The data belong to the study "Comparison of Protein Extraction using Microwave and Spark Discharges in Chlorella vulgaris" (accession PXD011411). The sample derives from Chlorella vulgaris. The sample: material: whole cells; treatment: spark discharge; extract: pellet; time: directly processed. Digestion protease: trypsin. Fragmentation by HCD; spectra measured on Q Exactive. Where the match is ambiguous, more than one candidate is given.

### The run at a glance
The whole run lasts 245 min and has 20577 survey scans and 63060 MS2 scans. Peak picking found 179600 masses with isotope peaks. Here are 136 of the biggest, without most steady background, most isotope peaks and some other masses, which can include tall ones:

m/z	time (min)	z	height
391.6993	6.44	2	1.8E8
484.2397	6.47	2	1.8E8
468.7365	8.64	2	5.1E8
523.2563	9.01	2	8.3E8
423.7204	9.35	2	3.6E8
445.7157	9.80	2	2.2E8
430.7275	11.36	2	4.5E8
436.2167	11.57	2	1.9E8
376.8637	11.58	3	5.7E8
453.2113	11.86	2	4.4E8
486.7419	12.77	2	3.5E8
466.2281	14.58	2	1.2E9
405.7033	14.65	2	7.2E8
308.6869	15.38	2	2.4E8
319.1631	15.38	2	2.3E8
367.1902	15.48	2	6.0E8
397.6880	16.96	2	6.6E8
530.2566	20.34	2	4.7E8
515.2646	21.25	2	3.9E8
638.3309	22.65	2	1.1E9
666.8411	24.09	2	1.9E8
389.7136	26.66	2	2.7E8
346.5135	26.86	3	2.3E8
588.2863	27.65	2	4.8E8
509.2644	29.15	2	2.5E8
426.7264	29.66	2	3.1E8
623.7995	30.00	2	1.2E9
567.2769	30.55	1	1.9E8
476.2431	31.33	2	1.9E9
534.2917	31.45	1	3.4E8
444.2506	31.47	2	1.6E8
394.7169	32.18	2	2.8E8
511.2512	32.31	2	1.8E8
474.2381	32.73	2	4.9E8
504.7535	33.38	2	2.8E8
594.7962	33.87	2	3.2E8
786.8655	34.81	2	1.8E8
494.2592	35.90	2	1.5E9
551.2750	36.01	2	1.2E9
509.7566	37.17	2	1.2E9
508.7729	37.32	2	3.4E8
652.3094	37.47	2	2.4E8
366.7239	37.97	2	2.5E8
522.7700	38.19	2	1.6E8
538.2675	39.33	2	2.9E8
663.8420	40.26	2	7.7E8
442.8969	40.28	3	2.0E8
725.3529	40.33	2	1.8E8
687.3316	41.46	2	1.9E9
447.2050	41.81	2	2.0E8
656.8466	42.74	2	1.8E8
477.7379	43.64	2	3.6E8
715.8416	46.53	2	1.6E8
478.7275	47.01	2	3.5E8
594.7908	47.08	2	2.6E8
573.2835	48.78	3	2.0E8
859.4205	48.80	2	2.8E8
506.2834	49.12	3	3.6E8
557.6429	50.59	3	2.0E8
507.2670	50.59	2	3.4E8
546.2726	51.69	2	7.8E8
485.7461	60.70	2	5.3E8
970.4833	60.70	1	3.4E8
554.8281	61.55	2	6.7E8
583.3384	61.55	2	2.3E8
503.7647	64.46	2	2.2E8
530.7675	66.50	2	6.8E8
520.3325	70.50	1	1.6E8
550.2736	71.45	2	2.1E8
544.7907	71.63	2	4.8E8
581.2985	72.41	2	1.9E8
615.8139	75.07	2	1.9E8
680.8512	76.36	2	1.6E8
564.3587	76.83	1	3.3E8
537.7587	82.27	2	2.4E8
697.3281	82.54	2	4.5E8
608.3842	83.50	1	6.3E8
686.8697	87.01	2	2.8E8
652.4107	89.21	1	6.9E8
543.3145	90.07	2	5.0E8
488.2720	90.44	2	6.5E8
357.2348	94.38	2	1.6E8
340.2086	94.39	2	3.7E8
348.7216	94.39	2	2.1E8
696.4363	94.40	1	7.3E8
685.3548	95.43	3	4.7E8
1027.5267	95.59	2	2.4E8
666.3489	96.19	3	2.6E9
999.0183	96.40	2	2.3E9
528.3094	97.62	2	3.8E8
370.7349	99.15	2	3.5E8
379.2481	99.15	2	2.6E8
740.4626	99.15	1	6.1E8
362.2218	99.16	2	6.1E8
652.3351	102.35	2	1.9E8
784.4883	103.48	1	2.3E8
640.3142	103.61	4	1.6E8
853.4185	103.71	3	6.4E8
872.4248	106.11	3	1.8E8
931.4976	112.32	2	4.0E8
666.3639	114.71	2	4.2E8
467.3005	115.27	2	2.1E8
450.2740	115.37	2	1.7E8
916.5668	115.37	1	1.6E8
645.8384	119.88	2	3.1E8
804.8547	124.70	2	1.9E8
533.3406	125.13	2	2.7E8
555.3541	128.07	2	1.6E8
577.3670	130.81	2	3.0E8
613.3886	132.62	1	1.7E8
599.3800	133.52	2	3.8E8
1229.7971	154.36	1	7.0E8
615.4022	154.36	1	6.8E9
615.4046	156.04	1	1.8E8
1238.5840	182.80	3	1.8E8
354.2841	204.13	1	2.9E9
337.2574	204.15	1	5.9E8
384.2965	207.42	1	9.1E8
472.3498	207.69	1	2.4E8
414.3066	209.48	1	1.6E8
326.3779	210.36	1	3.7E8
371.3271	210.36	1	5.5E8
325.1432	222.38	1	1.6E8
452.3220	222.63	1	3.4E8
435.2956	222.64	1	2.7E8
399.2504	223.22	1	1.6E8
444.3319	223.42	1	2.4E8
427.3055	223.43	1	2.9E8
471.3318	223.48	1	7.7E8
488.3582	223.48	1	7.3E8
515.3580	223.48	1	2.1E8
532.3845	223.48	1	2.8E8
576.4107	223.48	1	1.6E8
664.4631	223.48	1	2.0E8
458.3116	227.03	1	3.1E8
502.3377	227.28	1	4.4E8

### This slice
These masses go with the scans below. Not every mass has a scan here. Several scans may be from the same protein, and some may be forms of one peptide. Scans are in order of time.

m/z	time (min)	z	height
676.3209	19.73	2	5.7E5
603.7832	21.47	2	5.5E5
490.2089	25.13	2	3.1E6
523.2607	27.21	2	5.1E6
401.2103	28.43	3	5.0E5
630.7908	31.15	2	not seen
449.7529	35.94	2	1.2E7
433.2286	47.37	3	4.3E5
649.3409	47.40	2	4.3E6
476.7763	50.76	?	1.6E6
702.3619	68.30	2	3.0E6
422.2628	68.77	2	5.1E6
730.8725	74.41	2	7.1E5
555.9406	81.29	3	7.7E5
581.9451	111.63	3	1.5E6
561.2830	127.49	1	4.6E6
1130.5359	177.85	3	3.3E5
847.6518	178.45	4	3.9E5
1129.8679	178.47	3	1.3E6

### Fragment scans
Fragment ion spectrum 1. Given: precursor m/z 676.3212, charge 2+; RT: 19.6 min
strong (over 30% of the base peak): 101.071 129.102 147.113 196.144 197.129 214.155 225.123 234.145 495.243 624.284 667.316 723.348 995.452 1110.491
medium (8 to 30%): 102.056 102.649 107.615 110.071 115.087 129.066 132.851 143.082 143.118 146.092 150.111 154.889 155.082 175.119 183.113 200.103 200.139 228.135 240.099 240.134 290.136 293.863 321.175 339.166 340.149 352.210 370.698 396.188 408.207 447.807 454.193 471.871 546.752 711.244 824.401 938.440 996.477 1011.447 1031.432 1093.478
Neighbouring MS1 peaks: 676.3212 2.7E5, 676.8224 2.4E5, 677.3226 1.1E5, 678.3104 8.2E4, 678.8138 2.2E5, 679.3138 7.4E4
Ions assigned: {"147.113": "y1", "234.145": "y2", "321.175": "y3", "408.207": "y4", "495.243": "y5", "624.284": "y6", "723.348": "y7", "824.401": "y8", "938.440": "y10", "995.452": "y11", "1110.491": "y12", "129.102": "y1-H2O", "1093.478": "y12-NH3", "546.752": "y12-H2O++", "225.123": "b2-NH3", "339.166": "b3-H2O", "340.149": "b3-NH3", "396.188": "b4-H2O", "454.193": "b5-NH3", "101.071": "a1", "214.155": "a2", "667.316": "parent-H2O++", "102.056": "immonium E"}
Likeliest peptide: QLDGGGTVESSSSK - 0.99

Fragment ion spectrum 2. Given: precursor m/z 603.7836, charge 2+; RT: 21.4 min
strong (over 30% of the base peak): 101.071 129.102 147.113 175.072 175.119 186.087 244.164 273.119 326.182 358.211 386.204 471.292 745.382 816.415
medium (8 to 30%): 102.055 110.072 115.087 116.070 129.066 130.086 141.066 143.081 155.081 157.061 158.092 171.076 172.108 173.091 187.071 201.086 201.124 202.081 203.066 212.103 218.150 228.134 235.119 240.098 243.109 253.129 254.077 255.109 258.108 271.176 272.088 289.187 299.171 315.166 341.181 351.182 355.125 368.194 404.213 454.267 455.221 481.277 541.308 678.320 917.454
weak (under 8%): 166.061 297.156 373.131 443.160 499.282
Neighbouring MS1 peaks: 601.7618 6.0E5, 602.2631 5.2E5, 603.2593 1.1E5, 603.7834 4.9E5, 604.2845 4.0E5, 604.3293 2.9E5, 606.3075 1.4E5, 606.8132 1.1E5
Ions assigned: {"147.113": "y1", "218.150": "y2", "289.187": "y3", "404.213": "y4", "745.382": "y8", "816.415": "y9", "203.066": "b2", "129.102": "y1-H2O", "130.086": "y1-NH3", "201.124": "y2-NH3", "271.176": "y3-H2O", "386.204": "y4-H2O", "272.088": "b3-H2O", "373.131": "b4-H2O", "175.072": "a2", "243.109": "internal AGN", "258.108": "internal DAA"}
Likeliest peptide: DSSTAGNAVDAAK - 0.99

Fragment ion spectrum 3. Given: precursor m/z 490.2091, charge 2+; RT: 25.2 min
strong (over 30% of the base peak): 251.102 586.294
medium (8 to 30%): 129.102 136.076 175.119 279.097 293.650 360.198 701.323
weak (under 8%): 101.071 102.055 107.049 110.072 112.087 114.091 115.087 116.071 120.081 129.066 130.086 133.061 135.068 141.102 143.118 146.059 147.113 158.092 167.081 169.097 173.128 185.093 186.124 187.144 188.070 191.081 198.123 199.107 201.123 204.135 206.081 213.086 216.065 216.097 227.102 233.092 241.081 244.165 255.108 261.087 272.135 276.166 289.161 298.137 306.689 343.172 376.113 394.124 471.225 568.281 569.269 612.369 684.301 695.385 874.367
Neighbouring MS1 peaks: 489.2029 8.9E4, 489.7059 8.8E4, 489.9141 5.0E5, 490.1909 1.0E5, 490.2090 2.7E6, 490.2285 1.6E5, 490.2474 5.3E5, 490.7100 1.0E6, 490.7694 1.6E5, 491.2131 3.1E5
Ions assigned: {"175.119": "y1", "289.161": "y2", "360.198": "y3", "586.294": "y5", "293.650": "y5++", "701.323": "y6", "279.097": "b2", "394.124": "b3", "158.092": "y1-NH3", "272.135": "y2-NH3", "343.172": "y3-NH3", "568.281": "y5-H2O", "569.269": "y5-NH3", "684.301": "y6-NH3", "261.087": "b2-H2O", "376.113": "b3-H2O", "251.102": "a2", "185.093": "internal DP-CO", "199.107": "internal PE-CO", "213.086": "internal DP", "227.102": "internal PE", "298.137": "internal PEA", "102.055": "immonium E", "112.087": "immonium R-NH3", "136.076": "immonium Y"}
Likeliest peptide: DYDPEANR - 0.98

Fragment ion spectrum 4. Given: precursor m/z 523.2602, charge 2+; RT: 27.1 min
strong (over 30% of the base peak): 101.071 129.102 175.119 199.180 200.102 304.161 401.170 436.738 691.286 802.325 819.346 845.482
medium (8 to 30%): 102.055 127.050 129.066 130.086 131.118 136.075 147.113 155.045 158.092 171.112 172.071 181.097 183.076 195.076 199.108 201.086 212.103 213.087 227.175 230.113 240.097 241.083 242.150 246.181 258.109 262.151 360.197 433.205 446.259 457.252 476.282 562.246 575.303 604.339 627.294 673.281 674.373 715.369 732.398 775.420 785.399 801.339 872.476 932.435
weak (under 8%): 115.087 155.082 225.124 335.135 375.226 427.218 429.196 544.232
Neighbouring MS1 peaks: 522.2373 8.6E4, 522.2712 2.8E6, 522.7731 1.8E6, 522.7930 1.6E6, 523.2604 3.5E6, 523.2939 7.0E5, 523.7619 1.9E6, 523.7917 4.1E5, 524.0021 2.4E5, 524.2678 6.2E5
Ions assigned: {"175.119": "y1", "304.161": "y2", "433.205": "y3", "562.246": "y4", "691.286": "y5", "819.346": "y6", "932.435": "y7", "227.175": "b2", "158.092": "y1-NH3", "544.232": "y4-H2O", "673.281": "y5-H2O", "801.339": "y6-H2O", "802.325": "y6-NH3", "401.170": "y6-H2O++", "199.180": "a2", "230.113": "internal QE-CO", "240.097": "internal QE-H2O", "242.150": "internal LQ", "258.109": "internal QE", "101.071": "immonium Q", "102.055": "immonium E"}
Likeliest peptide: LLQEEEER - 0.99

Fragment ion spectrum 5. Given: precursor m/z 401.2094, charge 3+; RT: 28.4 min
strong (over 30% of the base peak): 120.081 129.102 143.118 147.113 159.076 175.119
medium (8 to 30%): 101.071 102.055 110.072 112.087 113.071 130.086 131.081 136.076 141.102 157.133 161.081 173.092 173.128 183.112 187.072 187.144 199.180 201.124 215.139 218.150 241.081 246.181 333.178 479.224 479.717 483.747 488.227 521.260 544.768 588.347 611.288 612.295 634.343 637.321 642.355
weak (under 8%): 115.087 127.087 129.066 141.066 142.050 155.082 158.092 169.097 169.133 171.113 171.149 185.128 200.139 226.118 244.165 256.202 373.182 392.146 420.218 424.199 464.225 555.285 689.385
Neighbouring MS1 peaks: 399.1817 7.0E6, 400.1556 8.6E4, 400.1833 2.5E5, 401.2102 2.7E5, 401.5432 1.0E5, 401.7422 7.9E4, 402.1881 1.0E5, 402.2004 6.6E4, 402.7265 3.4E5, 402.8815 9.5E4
Ions assigned: {"175.119": "y1", "424.199": "y6++", "488.227": "y7++", "544.768": "y8++", "158.092": "y1-NH3", "479.224": "y7-H2O++", "479.717": "y7-NH3++", "199.180": "a2", "101.071": "immonium Q", "102.055": "immonium E", "112.087": "immonium R-NH3"}
Likeliest peptide: LLQEEEERR - 0.98

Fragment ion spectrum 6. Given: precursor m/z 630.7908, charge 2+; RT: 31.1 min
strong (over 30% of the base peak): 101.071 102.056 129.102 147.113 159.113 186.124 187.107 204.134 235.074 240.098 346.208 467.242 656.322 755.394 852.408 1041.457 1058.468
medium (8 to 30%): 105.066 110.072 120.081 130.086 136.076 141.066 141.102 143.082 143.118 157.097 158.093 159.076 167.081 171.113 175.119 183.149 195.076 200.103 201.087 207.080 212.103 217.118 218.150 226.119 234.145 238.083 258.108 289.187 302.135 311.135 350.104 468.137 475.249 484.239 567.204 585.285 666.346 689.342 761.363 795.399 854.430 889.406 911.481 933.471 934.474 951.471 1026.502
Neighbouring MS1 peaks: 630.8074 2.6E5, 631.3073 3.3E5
Ions assigned: {"147.113": "y1", "234.145": "y2", "484.239": "y4", "585.285": "y5", "656.322": "y6", "755.394": "y7", "911.481": "y9", "1026.502": "y10", "235.074": "b2", "350.104": "b3", "129.102": "y1-H2O", "130.086": "y1-NH3", "217.118": "y2-NH3", "207.080": "a2", "136.076": "immonium Y"}
Likeliest peptide: M(ox)SDGVVATSYSK - 0.99

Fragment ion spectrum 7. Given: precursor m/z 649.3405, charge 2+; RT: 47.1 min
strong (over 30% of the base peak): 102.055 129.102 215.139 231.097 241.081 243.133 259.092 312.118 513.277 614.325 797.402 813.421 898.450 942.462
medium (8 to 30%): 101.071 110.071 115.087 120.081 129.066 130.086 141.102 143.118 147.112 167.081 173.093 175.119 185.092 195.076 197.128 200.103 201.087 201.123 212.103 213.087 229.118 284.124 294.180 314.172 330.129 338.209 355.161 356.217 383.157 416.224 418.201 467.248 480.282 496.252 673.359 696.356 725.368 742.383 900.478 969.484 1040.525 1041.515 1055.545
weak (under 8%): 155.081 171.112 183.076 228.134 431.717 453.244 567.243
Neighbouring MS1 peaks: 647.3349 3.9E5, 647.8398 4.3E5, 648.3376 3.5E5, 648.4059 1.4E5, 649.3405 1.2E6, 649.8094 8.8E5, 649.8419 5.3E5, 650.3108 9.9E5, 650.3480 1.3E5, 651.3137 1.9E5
Ions assigned: {"175.119": "y1", "416.224": "y4", "513.277": "y5", "614.325": "y6", "742.383": "y7", "813.421": "y8", "942.462": "y9", "1055.545": "y10", "243.133": "b2", "356.217": "b3", "496.252": "y5-NH3", "338.209": "b3-H2O", "467.248": "b4-H2O", "102.055": "a1", "215.139": "a2", "167.081": "internal PS-H2O", "173.093": "internal EA-CO", "183.076": "internal EA-H2O", "185.092": "internal PS", "200.103": "internal AQ", "201.087": "internal EA", "314.172": "internal LEA", "101.071": "immonium Q"}
Likeliest peptide: EILEAQTPPSGR - 0.99

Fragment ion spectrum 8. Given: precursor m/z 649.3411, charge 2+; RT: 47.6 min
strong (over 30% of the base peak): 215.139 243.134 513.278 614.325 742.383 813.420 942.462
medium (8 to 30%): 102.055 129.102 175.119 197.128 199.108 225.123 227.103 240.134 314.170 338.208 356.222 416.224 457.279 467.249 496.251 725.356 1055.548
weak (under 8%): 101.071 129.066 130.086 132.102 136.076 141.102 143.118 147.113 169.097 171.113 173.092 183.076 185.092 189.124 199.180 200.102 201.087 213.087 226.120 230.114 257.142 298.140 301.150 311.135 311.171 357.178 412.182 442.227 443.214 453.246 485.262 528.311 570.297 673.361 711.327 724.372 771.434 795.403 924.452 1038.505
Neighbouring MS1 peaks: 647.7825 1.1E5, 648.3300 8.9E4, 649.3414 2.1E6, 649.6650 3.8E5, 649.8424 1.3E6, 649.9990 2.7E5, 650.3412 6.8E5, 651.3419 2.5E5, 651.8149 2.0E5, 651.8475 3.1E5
The same precursor as scan 7. Shared peaks include that scan's y1, y4, y5, y6, y7, y8, y9 and y10.
Ions assigned: {"175.119": "y1", "416.224": "y4", "513.278": "y5", "614.325": "y6", "742.383": "y7", "813.420": "y8", "942.462": "y9", "1055.548": "y10", "243.134": "b2", "485.262": "b4", "496.251": "y5-NH3", "724.372": "y7-H2O", "725.356": "y7-NH3", "795.403": "y8-H2O", "924.452": "y9-H2O", "225.123": "b2-H2O", "338.208": "b3-H2O", "467.249": "b4-H2O", "102.055": "a1", "215.139": "a2", "171.113": "internal TP-CO", "173.092": "internal EA-CO", "183.076": "internal EA-H2O", "185.092": "internal PS", "199.108": "internal TP", "200.102": "internal AQ", "201.087": "internal EA", "230.114": "internal QT", "301.150": "internal AQT", "314.170": "internal LEA", "442.227": "internal LEAQ", "101.071": "immonium Q"}
Likeliest peptide: EILEAQTPPSGR - 0.99

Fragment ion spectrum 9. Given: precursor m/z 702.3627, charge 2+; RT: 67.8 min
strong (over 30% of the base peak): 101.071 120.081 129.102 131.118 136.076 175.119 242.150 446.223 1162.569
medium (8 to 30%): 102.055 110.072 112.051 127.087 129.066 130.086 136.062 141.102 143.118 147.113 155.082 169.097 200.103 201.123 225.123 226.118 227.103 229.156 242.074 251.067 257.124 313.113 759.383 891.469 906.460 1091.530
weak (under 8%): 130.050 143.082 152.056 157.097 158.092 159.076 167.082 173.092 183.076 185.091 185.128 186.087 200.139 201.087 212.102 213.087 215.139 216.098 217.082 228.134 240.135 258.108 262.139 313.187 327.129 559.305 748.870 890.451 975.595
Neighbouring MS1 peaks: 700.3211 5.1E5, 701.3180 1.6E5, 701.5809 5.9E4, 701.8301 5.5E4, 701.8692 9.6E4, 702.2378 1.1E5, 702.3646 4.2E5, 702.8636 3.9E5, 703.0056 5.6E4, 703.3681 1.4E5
Ions assigned: {"147.113": "y1", "262.139": "y2", "446.223": "y4", "559.305": "y5", "759.383": "y7", "906.460": "y8", "1091.530": "y10", "1162.569": "y11", "242.150": "b2", "313.187": "b3", "129.102": "y1-H2O", "130.086": "y1-NH3", "225.123": "b2-NH3", "257.124": "internal QAG", "101.071": "immonium Q", "102.055": "immonium E", "120.081": "immonium F"}
Likeliest peptide: LQAGQFEALPSDK - 0.99

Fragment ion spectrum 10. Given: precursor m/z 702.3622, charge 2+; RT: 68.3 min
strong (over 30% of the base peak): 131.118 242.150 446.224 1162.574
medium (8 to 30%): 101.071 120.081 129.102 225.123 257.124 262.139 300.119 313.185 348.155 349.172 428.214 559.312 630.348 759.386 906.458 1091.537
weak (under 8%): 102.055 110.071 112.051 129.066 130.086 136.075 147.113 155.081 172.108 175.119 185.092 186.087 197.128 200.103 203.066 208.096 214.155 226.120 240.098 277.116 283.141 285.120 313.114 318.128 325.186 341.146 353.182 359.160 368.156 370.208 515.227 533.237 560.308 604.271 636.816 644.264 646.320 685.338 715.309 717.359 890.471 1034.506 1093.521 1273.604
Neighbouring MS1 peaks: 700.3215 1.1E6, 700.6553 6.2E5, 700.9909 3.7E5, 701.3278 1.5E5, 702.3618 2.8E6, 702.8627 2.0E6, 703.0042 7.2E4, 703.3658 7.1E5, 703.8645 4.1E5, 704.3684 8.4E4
Same precursor as scan 9. Shared peaks include that scan's y1, y2, y4, y5, y7, y8, y10 and y11.
Ions assigned: {"147.113": "y1", "262.139": "y2", "349.172": "y3", "446.224": "y4", "559.312": "y5", "630.348": "y6", "759.386": "y7", "906.458": "y8", "1034.506": "y9", "1091.537": "y10", "1162.574": "y11", "242.150": "b2", "313.185": "b3", "370.208": "b4", "129.102": "y1-H2O", "130.086": "y1-NH3", "428.214": "y4-H2O", "1273.604": "y12-NH3", "636.816": "y12-H2O++", "225.123": "b2-NH3", "353.182": "b4-NH3", "214.155": "a2", "129.066": "internal AG", "172.108": "internal QA-CO", "185.092": "internal PS", "186.087": "internal GQ", "200.103": "internal QA", "203.066": "internal SD", "257.124": "internal QAG", "277.116": "internal FE", "300.119": "internal PSD", "348.155": "internal FEA", "101.071": "immonium Q", "102.055": "immonium E", "120.081": "immonium F"}
Likeliest peptide: LQAGQFEALPSDK - 0.99

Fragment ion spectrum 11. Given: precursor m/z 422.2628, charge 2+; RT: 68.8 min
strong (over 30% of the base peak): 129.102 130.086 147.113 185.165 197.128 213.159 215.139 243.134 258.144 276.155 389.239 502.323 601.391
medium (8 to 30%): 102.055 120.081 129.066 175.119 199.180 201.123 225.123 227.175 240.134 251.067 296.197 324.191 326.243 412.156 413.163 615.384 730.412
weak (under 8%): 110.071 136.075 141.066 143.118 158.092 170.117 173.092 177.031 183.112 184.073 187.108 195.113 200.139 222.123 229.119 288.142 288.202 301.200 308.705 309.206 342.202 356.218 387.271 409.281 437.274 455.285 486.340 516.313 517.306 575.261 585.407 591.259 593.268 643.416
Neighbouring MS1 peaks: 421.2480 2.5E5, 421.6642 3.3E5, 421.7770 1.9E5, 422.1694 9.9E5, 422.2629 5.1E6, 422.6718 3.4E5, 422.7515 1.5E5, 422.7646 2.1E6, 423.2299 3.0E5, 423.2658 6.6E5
Ions assigned: {"147.113": "y1", "276.155": "y2", "389.239": "y3", "502.323": "y4", "601.391": "y5", "301.200": "y5++", "243.134": "b2", "342.202": "b3", "455.285": "b4", "129.102": "y1-H2O", "130.086": "y1-NH3", "258.144": "y2-H2O", "225.123": "b2-H2O", "324.191": "b3-H2O", "437.274": "b4-H2O", "102.055": "a1", "215.139": "a2", "185.165": "internal LV-CO", "199.180": "internal LL-CO", "213.159": "internal LV", "227.175": "internal LL", "326.243": "internal LVL", "356.218": "internal LLE"}
Likeliest peptide: ELVLLEK - 0.95

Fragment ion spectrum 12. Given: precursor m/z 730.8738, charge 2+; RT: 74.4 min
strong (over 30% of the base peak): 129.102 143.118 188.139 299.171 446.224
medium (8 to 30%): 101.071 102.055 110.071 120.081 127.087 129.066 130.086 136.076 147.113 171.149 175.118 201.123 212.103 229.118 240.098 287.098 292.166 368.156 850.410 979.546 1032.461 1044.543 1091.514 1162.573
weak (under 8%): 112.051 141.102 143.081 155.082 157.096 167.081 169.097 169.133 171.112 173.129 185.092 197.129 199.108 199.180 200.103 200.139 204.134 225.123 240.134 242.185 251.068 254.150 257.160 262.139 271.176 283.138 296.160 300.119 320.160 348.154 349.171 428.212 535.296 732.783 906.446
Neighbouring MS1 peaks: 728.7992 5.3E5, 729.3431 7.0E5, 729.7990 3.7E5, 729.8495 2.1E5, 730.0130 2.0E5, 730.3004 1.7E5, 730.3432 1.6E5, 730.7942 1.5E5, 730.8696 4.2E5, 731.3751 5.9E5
Relative to scan 9, the neutral mass is about 57.02 Da heavier. Recurring here: that scan's y1, y2, y4, y8 and y11. Shifted by that mass: scan 9's b2 to 299.171.
Ions assigned: {"147.113": "y1", "262.139": "y2", "349.171": "y3", "446.224": "y4", "906.446": "y8", "1162.573": "y11", "171.112": "b1", "299.171": "b2", "129.102": "y1-H2O", "130.086": "y1-NH3", "428.212": "y4-H2O", "143.118": "a1", "271.176": "a2", "300.119": "internal PSD", "348.154": "internal FEA", "101.071": "immonium Q", "102.055": "immonium E", "120.081": "immonium F"}
Likeliest peptide: (cam)-LQAGQFEALPSDK - 0.90

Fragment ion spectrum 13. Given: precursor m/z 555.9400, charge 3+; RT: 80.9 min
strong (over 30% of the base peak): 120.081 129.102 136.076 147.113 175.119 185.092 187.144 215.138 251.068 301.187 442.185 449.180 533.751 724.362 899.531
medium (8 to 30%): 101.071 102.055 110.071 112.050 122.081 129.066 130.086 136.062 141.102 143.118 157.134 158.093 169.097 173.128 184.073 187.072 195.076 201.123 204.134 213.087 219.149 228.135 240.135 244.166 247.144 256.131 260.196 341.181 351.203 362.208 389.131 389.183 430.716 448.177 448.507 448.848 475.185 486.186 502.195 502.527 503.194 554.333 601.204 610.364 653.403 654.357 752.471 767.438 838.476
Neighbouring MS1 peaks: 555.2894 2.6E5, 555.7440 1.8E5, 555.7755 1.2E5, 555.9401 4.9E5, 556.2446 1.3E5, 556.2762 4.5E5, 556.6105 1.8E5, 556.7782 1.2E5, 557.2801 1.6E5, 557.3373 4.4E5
Ions assigned: {"147.113": "y1", "260.196": "y2", "654.357": "y5", "767.438": "y6", "838.476": "y7", "213.087": "b2", "486.186": "b5", "601.204": "b6", "129.102": "y1-H2O", "130.086": "y1-NH3", "195.076": "b2-H2O", "185.092": "a2", "101.071": "immonium Q", "102.055": "immonium E", "110.071": "immonium H"}
Likeliest peptide: DPSGEDINALEQHIK - 0.99

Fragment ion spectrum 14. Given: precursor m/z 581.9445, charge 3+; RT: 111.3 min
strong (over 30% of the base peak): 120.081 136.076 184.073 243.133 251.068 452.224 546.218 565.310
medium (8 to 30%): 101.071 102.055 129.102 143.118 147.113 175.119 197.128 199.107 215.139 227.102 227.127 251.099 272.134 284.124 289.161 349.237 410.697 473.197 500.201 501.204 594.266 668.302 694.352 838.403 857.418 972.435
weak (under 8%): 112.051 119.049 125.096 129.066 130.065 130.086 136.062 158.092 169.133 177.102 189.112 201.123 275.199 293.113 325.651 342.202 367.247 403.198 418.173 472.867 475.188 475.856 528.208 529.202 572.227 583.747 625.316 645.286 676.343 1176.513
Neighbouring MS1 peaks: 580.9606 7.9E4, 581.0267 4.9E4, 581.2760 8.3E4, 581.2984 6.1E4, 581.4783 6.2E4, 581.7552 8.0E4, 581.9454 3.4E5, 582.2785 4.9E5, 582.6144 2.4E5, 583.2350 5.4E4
Ions assigned: {"175.119": "y1", "289.161": "y2", "452.224": "y3", "565.310": "y4", "694.352": "y5", "857.418": "y6", "972.435": "y7", "243.133": "b2", "342.202": "b3", "625.316": "b6", "158.092": "y1-NH3", "272.134": "y2-NH3", "676.343": "y5-H2O", "215.139": "a2", "169.133": "internal VP-CO", "197.128": "internal VP", "199.107": "internal PE-CO", "227.102": "internal PE", "284.124": "internal PEG", "293.113": "internal YE", "546.218": "internal PEGFD", "102.055": "immonium E", "120.081": "immonium F", "136.076": "immonium Y"}
Likeliest peptide: IEVPEGFDYELYNR - 0.99

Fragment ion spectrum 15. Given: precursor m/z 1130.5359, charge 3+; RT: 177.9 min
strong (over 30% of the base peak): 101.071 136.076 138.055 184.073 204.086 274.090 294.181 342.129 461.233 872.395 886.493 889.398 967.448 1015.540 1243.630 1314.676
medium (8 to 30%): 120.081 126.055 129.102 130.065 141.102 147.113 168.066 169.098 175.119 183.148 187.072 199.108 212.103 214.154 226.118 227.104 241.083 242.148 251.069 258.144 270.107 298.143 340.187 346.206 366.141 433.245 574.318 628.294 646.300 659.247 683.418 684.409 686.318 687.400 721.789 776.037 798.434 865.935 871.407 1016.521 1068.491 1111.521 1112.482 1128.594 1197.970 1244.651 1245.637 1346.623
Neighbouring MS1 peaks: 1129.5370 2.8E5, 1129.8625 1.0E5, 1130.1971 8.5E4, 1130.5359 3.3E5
Ions assigned: {"147.113": "y1", "346.206": "y3", "461.233": "y4", "574.318": "y5", "687.400": "y6", "886.493": "y8", "1015.540": "y9", "1243.630": "y11", "1314.676": "y12", "889.398": "b8", "129.102": "y1-H2O", "258.144": "y2-NH3", "798.434": "y7-NH3", "212.103": "b2-CH4SO", "871.407": "b8-H2O", "101.071": "a1", "342.129": "internal PED"}
Likeliest peptide: QM(ox)LGESLNPEDAEAAEEELADLEAQLLDAQK as its M+3 isotope - 0.90

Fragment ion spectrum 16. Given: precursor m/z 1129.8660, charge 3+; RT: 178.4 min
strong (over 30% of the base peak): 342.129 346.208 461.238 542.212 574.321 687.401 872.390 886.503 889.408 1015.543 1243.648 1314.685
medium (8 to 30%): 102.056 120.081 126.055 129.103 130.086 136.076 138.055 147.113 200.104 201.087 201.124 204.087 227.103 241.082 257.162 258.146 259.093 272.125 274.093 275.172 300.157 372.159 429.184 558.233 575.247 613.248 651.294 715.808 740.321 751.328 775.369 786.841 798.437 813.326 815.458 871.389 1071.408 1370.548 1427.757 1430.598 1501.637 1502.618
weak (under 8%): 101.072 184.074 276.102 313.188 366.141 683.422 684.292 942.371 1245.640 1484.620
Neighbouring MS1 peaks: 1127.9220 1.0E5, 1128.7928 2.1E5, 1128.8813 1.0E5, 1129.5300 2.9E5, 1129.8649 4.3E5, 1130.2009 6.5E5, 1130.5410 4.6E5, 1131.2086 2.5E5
Ions assigned: {"147.113": "y1", "275.172": "y2", "346.208": "y3", "461.238": "y4", "574.321": "y5", "687.401": "y6", "815.458": "y7", "886.503": "y8", "1015.543": "y9", "1243.648": "y11", "1314.685": "y12", "1427.757": "y13", "276.102": "b2", "575.247": "b5", "775.369": "b7", "889.408": "b8", "1430.598": "b13", "1501.637": "b14", "129.103": "y1-H2O", "130.086": "y1-NH3", "257.162": "y2-H2O", "258.146": "y2-NH3", "798.437": "y7-NH3", "372.159": "b3-NH3", "429.184": "b4-NH3", "558.233": "b5-NH3", "871.389": "b8-H2O", "872.390": "b8-NH3", "1484.620": "b14-NH3", "101.072": "a1", "200.104": "internal AQ", "201.087": "internal AE", "201.124": "internal SL", "227.103": "internal PE", "241.082": "internal EE-H2O", "259.093": "internal EE", "272.125": "internal AEA", "300.157": "internal LGE", "313.188": "internal AQL", "342.129": "internal PED", "542.212": "internal PEDAE", "613.248": "internal PEDAEA", "102.056": "immonium E"}
Likeliest peptide: QM(ox)LGESLNPEDAEAAEEELADLEAQLLDAQK as its M+1 isotope - 0.99

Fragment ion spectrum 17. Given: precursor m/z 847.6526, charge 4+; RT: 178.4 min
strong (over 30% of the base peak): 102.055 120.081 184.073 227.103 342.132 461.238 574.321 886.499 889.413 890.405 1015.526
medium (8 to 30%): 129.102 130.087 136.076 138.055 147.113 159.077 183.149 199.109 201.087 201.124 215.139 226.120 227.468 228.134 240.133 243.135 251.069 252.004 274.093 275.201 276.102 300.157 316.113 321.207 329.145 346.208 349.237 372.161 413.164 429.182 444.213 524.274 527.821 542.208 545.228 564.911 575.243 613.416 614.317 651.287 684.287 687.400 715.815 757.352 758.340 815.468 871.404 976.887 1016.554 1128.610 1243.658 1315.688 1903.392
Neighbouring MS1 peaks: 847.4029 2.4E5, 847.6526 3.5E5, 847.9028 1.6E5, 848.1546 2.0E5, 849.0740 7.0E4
Ions assigned: {"147.113": "y1", "346.208": "y3", "461.238": "y4", "574.321": "y5", "687.400": "y6", "815.468": "y7", "886.499": "y8", "1015.526": "y9", "1128.610": "y10", "1243.658": "y11", "276.102": "b2", "575.243": "b5", "889.413": "b8", "129.102": "y1-H2O", "130.087": "y1-NH3", "444.213": "y4-NH3", "372.161": "b3-NH3", "429.182": "b4-NH3", "757.352": "b7-H2O", "758.340": "b7-NH3", "871.404": "b8-H2O", "300.157": "internal LGE", "316.113": "internal EDA", "329.145": "internal EAQ", "342.132": "internal PED", "542.208": "internal PEDAE", "102.055": "immonium E"}
Likeliest peptide: QM(ox)LGESLNPEDAEAAEEELADLEAQLLDAQK as its M+1 isotope - 0.90

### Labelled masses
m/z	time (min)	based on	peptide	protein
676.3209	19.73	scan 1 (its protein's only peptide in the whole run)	QLDGGGTVESSSSK	Uncharacterized protein (A0A9D4YX51) (rests on one peptide)
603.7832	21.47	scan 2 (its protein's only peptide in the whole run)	DSSTAGNAVDAAK	Uncharacterized protein (A0A9D4TJ29) (rests on one peptide)
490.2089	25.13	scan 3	DYDPEANR	psaB
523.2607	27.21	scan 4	LLQEEEER	Uncharacterized protein (A0A9D4TKR6)
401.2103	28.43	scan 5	LLQEEEERR	Uncharacterized protein (A0A9D4TKR6)
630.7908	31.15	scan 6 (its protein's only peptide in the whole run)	M(ox)SDGVVATSYSK	H/ACA ribonucleoprotein complex subunit (A0A9D4YU19) (rests on one peptide)
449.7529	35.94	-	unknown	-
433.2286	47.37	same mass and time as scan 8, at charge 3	EILEAQTPPSGR	psaB
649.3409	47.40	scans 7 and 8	EILEAQTPPSGR	psaB
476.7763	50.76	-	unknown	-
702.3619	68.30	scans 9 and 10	LQAGQFEALPSDK	RNA-binding protein 8A (A0A9D4YT01)
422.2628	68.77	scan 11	ELVLLEK	Uncharacterized protein (A0A9D4TKR6)
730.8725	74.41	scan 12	(cam)-LQAGQFEALPSDK	RNA-binding protein 8A (A0A9D4YT01)
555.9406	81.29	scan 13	DPSGEDINALEQHIK	UDP-arabinopyranose mutase (A0A9D4YXV1)
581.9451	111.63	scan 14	IEVPEGFDYELYNR	UDP-arabinopyranose mutase (A0A9D4YXV1)
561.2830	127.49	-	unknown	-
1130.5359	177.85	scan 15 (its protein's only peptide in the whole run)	QM(ox)LGESLNPEDAEAAEEELADLEAQLLDAQK as its M+3 isotope	Uncharacterized protein (A0A9D4TI70) (rests on one peptide)
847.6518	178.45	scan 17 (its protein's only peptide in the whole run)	QM(ox)LGESLNPEDAEAAEEELADLEAQLLDAQK as its M+1 isotope	Uncharacterized protein (A0A9D4TI70) (rests on one peptide)
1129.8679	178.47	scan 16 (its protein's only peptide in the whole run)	QM(ox)LGESLNPEDAEAAEEELADLEAQLLDAQK as its M+1 isotope	Uncharacterized protein (A0A9D4TI70) (rests on one peptide)

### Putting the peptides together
- Scans 3, 7 and 8: 2 peptides of Photosystem I P700 chlorophyll a apoprotein A2 (psaB, P56342). These scans cover residues 303-314 and 397-404 of its 734 residues.
- Scans 4, 5 and 11: 3 peptides of Uncharacterized protein (D9Q98_006744, A0A9D4TKR6). These scans cover residues 71-79 and 103-109 of its 162 residues.
- Scans 13 and 14: 2 peptides of UDP-arabinopyranose mutase (D9Q98_004170, A0A9D4YXV1). These scans cover residues 47-60 and 106-120 of its 341 residues.